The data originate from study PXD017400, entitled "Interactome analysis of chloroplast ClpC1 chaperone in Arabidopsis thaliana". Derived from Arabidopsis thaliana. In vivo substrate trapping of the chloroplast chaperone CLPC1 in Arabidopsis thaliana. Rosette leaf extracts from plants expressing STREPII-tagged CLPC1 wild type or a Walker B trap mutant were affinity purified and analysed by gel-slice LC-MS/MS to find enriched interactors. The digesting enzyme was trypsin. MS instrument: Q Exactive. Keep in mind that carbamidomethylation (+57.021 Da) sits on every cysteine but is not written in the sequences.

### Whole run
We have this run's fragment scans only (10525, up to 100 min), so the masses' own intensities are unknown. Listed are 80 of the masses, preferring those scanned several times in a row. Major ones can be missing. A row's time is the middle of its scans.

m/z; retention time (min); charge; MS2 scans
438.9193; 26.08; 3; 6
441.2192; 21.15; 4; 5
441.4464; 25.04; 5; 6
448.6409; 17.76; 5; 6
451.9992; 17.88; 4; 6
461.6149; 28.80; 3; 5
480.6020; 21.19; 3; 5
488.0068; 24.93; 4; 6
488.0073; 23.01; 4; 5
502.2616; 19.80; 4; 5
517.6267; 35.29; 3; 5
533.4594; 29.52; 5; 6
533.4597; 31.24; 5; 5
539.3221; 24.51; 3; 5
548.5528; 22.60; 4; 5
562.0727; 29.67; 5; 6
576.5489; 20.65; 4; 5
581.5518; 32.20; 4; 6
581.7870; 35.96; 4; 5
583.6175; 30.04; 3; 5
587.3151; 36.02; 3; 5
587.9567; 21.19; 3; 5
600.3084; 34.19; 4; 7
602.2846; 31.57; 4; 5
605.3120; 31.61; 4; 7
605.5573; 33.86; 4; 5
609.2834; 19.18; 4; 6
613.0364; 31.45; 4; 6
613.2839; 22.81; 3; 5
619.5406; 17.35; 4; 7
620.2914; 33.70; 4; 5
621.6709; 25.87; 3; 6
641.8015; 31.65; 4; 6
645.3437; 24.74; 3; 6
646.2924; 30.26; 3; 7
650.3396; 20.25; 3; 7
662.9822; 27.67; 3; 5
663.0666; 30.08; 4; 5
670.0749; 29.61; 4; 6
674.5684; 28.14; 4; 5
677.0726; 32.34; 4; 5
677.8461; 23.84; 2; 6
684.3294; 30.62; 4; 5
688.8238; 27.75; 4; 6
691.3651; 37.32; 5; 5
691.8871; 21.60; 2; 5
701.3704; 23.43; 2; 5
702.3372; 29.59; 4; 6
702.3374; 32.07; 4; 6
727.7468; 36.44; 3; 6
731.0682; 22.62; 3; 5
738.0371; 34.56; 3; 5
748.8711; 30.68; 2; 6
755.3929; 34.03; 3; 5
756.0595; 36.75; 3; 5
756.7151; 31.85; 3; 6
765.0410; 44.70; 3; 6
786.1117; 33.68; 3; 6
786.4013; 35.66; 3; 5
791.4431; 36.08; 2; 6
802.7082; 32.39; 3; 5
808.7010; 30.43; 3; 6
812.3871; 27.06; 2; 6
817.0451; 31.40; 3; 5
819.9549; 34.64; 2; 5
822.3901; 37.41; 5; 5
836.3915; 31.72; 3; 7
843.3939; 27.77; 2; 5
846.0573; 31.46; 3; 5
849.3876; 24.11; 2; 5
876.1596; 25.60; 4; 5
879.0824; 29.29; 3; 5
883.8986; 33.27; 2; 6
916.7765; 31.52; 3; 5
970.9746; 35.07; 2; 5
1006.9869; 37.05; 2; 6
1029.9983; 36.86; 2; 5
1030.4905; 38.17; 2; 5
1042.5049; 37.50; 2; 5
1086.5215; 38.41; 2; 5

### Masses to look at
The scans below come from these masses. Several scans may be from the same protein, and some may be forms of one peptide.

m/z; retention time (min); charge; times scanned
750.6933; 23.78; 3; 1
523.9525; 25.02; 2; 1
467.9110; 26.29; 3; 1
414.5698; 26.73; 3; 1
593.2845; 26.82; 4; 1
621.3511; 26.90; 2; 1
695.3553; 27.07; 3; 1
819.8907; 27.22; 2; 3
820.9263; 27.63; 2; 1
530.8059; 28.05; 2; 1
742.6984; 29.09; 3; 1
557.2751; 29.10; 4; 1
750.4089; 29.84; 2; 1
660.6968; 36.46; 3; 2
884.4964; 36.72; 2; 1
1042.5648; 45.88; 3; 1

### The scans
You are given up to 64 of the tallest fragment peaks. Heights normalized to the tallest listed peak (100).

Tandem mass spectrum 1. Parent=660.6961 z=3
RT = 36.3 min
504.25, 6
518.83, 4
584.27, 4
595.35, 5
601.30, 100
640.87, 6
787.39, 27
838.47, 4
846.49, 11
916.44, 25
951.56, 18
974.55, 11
Labelled peaks: {"y(4)": 504.25, "y(5) +P": 601.30, "y(7) +SV": 787.39, "y(8) +E": 916.44, "b(5)": 595.35, "b(7) +KD": 838.47, "b(8) +I": 951.56, "b(11)^2+ +IES": 640.87, "y(5)-NH3": 584.27}
Peptide call: (pyro)-QKIELKDIIESVPEAER [99%]

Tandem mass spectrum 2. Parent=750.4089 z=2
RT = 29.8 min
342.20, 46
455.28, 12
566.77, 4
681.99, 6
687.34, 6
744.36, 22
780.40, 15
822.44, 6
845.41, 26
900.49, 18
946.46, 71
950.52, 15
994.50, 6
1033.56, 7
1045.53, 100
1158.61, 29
Labelled peaks: {"y(6)": 687.34, "y(7) +G": 744.36, "y(8) +T": 845.41, "y(9) +T": 946.46, "y(10) +V": 1045.53, "y(11) +I": 1158.61, "b(3) +DLL": 342.20, "b(4) +I": 455.28, "b(9)": 900.49}
Peptide call: DLLIVTTGSQAEPR [99%]

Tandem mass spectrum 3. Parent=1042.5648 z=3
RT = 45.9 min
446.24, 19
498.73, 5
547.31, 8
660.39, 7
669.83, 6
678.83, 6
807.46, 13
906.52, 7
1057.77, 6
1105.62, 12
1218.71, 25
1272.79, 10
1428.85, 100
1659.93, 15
Labelled peaks: {"y(5)": 547.31, "y(6) +L": 660.39, "y(7) +F": 807.46, "y(8) +V": 906.52, "y(10) +AQ": 1105.62, "y(11) +I": 1218.71, "y(13) +PI": 1428.85, "int. AQVF": 446.24}
Peptide call: LVPTDNSGLGNSALQTEPIIAQVFLTPTTK [60%]

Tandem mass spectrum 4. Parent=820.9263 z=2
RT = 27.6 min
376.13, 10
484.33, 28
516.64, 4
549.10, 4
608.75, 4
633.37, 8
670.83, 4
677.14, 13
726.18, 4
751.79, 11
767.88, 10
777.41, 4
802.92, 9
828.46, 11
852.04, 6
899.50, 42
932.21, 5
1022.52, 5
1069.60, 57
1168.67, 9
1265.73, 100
Labelled peaks: {"y(4)": 484.33, "y(7) +TQD": 828.46, "y(8) +A": 899.50, "y(10) +GI": 1069.60, "y(11) +V": 1168.67, "y(12) +P": 1265.73, "y(12)^2+": 633.37, "b(3) +NTC": 376.13}
Peptide call: NTCPVGIATQDPVLR [90%]

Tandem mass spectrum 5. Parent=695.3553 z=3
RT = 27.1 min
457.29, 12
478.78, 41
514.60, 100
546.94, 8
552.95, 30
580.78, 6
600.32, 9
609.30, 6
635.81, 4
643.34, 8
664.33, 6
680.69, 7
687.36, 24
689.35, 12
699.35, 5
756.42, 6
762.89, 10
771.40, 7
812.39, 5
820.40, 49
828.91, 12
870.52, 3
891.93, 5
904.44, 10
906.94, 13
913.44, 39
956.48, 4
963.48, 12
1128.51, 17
Labelled peaks: {"y(6)": 687.36, "y(8)^2+ +IR": 478.78, "y(10)^2+ +NE": 600.32, "y(13)^2+ +GRE": 771.40, "y(14)^2+ +N(deam)": 828.91, "b(10)": 1128.51, "b(12)^2+ +IR": 699.35, "b(16)^2+": 906.94, "y(13)-NH3^2+": 762.89, "y(14)-NH3^2+": 820.40, "y(15)-NH3^2+": 913.44, "p-H2O^3+": 689.35}
Peptide call: AAVWN(deam)GRENEIRPFGNPR [85%]

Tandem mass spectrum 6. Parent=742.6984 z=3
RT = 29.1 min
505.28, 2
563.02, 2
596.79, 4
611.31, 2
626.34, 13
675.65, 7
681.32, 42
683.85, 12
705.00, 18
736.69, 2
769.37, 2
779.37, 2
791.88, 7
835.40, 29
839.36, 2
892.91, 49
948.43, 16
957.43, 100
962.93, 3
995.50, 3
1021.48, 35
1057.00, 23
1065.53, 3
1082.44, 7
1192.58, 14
Labelled peaks: {"y(4)": 611.31, "y(7)^2+ +REL": 505.28, "y(9)^2+ +IE": 626.34, "y(10)^2+ +D": 683.85, "y(12)^2+ +TD": 791.88, "y(13)^2+ +S": 835.40, "y(14)^2+ +D": 892.91, "y(15)^2+ +E": 957.43, "y(16)^2+ +K": 1021.48, "y(16)^3+": 681.32, "y(17)^2+ +A": 1057.00, "y(15)-H2O^2+": 948.43, "p-H2O^3+": 736.69}
Peptide call: IAKEDSTDDIERELYICR [99%]

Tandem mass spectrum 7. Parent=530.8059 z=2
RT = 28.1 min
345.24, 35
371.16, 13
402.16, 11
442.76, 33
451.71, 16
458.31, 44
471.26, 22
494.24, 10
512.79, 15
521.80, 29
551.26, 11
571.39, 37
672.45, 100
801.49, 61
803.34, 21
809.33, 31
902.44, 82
Labelled peaks: {"y(4)": 458.31, "y(5) +L": 571.39, "y(6) +T": 672.45, "y(7) +E": 801.49, "y(8)-H2O^2+": 442.76, "b(4)-H2O": 371.16, "p-H2O^2+": 521.80}
Peptide call: TGTETLLGIR [90%]

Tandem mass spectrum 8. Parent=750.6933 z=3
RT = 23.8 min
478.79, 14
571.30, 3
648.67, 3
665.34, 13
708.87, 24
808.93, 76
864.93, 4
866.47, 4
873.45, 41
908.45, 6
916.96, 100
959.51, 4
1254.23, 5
Labelled peaks: {"y(8)^2+": 478.79, "y(12)^2+": 665.34, "y(13)^2+ +S": 708.87, "y(15)^2+ +LS": 808.93, "y(16)^2+ +E": 873.45, "y(17)^2+ +S": 916.96, "y(4)-NH3": 571.30, "y(16)-NH3^2+": 864.93, "y(17)-NH3^2+": 908.45}
Peptide call: SDSQSELSSGNSDALAIEQRR [90%]

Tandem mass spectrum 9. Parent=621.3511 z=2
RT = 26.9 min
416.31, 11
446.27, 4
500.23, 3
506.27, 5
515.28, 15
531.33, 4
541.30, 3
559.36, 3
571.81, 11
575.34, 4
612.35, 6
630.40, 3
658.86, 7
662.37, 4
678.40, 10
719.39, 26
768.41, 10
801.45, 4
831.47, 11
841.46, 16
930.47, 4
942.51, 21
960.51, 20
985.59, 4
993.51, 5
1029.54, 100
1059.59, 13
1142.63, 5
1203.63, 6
Labelled peaks: {"y(3) +IRK": 416.31, "y(4) +D": 531.33, "y(5) +F": 678.40, "y(6) +Y": 841.46, "y(7) +T": 942.51, "y(8) +S": 1029.54, "y(8)^2+": 515.28, "y(9) +L": 1142.63, "y(9)^2+": 571.81, "y(8)-H2O^2+": 506.27, "p-H2O^2+": 612.35}
Peptide call: VLSTYFDIRK [99%]

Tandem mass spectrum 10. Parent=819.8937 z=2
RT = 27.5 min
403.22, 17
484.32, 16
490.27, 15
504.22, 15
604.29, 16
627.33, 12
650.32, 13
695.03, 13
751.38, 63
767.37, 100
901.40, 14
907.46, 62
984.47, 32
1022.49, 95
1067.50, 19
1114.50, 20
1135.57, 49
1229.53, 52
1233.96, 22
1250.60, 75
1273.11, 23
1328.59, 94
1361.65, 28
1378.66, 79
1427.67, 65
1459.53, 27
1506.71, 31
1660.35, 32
Labelled peaks: {"y(5)": 490.27, "y(7) +FN": 751.38, "y(9) +GV": 907.46, "y(10) +D": 1022.49, "y(11) +I": 1135.57, "y(12) +D": 1250.60, "y(13) +Q": 1378.66, "b(4)": 504.22, "y(13)-NH3": 1361.65}
Peptide call: IM(ox)QDIDGVFNSANAK [99%]

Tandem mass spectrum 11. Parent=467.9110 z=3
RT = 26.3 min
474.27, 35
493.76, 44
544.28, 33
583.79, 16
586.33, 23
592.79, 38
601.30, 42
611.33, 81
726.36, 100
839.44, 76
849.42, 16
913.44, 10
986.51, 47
Labelled peaks: {"y(4)": 474.27, "y(5) +H": 611.33, "y(6) +D": 726.36, "y(7) +I": 839.44, "y(8) +F": 986.51, "y(8)^2+": 493.76, "y(9)^2+ +T": 544.28, "y(10)^2+ +N": 601.30, "y(10)-NH3^2+": 592.79}
Peptide call: SINTFIDHGIER [99%]

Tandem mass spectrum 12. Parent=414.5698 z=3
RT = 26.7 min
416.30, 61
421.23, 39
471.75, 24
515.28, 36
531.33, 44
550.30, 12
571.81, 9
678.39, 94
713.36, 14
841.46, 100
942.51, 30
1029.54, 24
The same neutral mass as scan 9, at another charge and at about the same time. Shared peaks include that scan's y(3), y(4), y(5), y(6), y(7), y(8), y(8)^2+ and y(9)^2+.
Labelled peaks: {"y(3) +IRK": 416.30, "y(4) +D": 531.33, "y(5) +F": 678.39, "y(6) +Y": 841.46, "y(6)^2+": 421.23, "y(7) +T": 942.51, "y(7)^2+": 471.75, "y(8) +S": 1029.54, "y(8)^2+": 515.28, "y(9)^2+ +L": 571.81}
Peptide call: VLSTYFDIRK [99%]

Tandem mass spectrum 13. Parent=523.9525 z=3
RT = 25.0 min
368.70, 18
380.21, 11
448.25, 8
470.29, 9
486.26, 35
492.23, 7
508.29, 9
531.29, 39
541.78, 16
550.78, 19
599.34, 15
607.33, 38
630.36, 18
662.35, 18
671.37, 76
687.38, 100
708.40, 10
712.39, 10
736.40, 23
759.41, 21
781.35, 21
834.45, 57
Labelled peaks: {"y(4)": 531.29, "y(5) +V": 630.36, "y(6) +G": 687.38, "y(7) +F": 834.45, "y(8)^2+ +H": 486.26, "y(9)^2+ +E": 550.78, "y(10)^2+ +I": 607.33, "y(11)^2+ +K": 671.37, "b(4)": 470.29, "b(5) +E": 599.34, "b(6) +H": 736.40, "b(6)^2+": 368.70, "y(9)-H2O^2+": 541.78, "y(11)-H2O^2+": 662.35, "a(6)": 708.40, "int. KIEH": 508.29}
Peptide call: DIKIEHFGVVEQR [99%]

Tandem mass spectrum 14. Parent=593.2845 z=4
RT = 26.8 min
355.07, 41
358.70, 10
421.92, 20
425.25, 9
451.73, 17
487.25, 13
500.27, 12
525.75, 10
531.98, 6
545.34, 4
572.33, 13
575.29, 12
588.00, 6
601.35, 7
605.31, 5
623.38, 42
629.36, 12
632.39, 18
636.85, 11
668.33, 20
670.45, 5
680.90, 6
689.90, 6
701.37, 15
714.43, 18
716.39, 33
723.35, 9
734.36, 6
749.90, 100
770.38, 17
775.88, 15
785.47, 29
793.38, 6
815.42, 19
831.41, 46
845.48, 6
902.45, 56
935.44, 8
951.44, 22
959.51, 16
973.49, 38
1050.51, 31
Labelled peaks: {"y(4)": 572.33, "y(5) +G": 629.36, "y(6) +S": 716.39, "y(6)^2+": 358.70, "y(7) +D": 831.41, "y(8) +A": 902.45, "y(8)^2+": 451.73, "y(9) +A": 973.49, "y(9)^2+": 487.25, "y(12)^2+ +TNF": 668.33}
Peptide call: ASSQKPYTDGTNFAADSGFHLR [90%]

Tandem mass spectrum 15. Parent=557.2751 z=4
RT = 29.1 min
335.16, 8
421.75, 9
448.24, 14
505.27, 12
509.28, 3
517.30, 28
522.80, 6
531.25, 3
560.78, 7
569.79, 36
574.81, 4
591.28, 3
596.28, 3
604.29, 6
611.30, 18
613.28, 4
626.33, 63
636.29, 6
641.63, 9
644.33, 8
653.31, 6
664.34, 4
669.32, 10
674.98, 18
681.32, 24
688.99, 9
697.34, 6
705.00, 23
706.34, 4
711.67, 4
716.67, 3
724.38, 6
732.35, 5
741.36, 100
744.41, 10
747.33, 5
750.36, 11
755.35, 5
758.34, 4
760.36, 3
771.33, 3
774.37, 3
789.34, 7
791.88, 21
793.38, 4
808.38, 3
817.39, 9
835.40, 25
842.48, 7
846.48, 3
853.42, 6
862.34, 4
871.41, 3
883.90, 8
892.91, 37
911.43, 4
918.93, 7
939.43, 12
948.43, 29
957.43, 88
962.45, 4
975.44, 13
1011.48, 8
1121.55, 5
The same neutral mass as scan 6, in a different charge state and at about the same time. Shared peaks include scan 6's y(4), y(7)^2+, y(9)^2+, y(12)^2+, y(13)^2+, y(14)^2+, y(15)^2+ and y(16)^3+.
Labelled peaks: {"y(2) +CR": 335.16, "y(4) +YI": 611.30, "y(5) +L": 724.38, "y(6) +E": 853.42, "y(7)^2+ +R": 505.27, "y(8)^2+ +E": 569.79, "y(9)^2+ +I": 626.33, "y(11)^2+ +DD": 741.36, "y(12)^2+ +T": 791.88, "y(13)^2+ +S": 835.40, "y(14)^2+ +D": 892.91, "y(15)^2+ +E": 957.43, "y(16)^3+ +K": 681.32, "y(17)^3+ +A": 705.00, "b(6)": 644.33, "b(9) +TDD": 975.44, "y(8)-NH3": 1121.55, "y(8)-H2O^2+": 560.78, "y(11)-H2O^2+": 732.35, "y(14)-H2O^2+": 883.90, "y(15)-H2O^2+": 948.43}
Peptide call: IAKEDSTDDIERELYICR [99%]

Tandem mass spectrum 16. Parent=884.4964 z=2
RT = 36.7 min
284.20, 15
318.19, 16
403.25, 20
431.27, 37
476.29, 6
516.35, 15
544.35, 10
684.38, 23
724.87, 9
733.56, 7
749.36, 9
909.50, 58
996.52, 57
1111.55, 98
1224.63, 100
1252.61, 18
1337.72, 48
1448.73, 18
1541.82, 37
Labelled peaks: {"y(6)": 684.38, "y(8) +PQ": 909.50, "y(9) +S": 996.52, "y(10) +D": 1111.55, "y(11) +I": 1224.63, "y(12) +I": 1337.72, "y(14) +GF": 1541.82, "b(3) +LLG": 284.20, "b(4) +F": 431.27, "b(5) +I": 544.35, "a(5)": 516.35}
Peptide call: LLGFIIDSPQPNQVAR [99%]

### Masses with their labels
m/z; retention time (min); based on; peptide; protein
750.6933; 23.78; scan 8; SDSQSELSSGNSDALAIEQRR; BIG3
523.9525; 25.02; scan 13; DIKIEHFGVVEQR; RPP5 (or a close relative)
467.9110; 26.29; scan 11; SINTFIDHGIER; RPP5
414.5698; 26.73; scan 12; VLSTYFDIRK; GLU1
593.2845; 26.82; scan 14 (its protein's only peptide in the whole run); ASSQKPYTDGTNFAADSGFHLR; SWEETIE (rests on one peptide)
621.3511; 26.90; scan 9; VLSTYFDIRK; GLU1
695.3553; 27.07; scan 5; AAVWN(deam)GRENEIRPFGNPR; GLU1
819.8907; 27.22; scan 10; IM(ox)QDIDGVFNSANAK; BIG3
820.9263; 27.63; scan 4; NTCPVGIATQDPVLR; GLT1
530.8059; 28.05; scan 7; TGTETLLGIR; RPP5 (or a close relative)
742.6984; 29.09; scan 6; IAKEDSTDDIERELYICR; GLU1
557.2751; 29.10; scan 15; IAKEDSTDDIERELYICR; GLU1
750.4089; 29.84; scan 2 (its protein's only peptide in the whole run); DLLIVTTGSQAEPR; RNJ (rests on one peptide)
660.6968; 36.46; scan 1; (pyro)-QKIELKDIIESVPEAER; GLT1
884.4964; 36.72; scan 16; LLGFIIDSPQPNQVAR; a variant or close relative of BCHC2
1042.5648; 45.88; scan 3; LVPTDNSGLGNSALQTEPIIAQVFLTPTTK (uncertain); GLT1, if the peptide is right

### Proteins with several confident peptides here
- Scans 1 and 4: 2 peptides of Glutamate synthase 1 [NADH], chloroplastic (GLT1, Q9LV03). These scans cover residues 548-564 and 1273-1287 of its 2208 residues. Scan 3 may belong here too.
- Scans 5, 6, 9, 12 and 15: 3 peptides of Ferredoxin-dependent glutamate synthase 1, chloroplastic/mitochondrial (GLU1, Q9ZNZ7). These scans cover residues 240-257, 359-376 and 673-682 of its 1622 residues.
- Scans 7, 11 and 13: 3 peptides of Disease resistance protein RPP5 (RPP5, F4JNB7). These scans cover residues 39-50, 273-285 and 518-527 of its 1449 residues. 2 of the peptides could also come from a close relative.
- Scans 8 and 10: 2 peptides of Brefeldin A-inhibited guanine nucleotide-exchange protein 3 (BIG3, Q9LPC5). These scans cover residues 250-264 and 586-606 of its 1750 residues.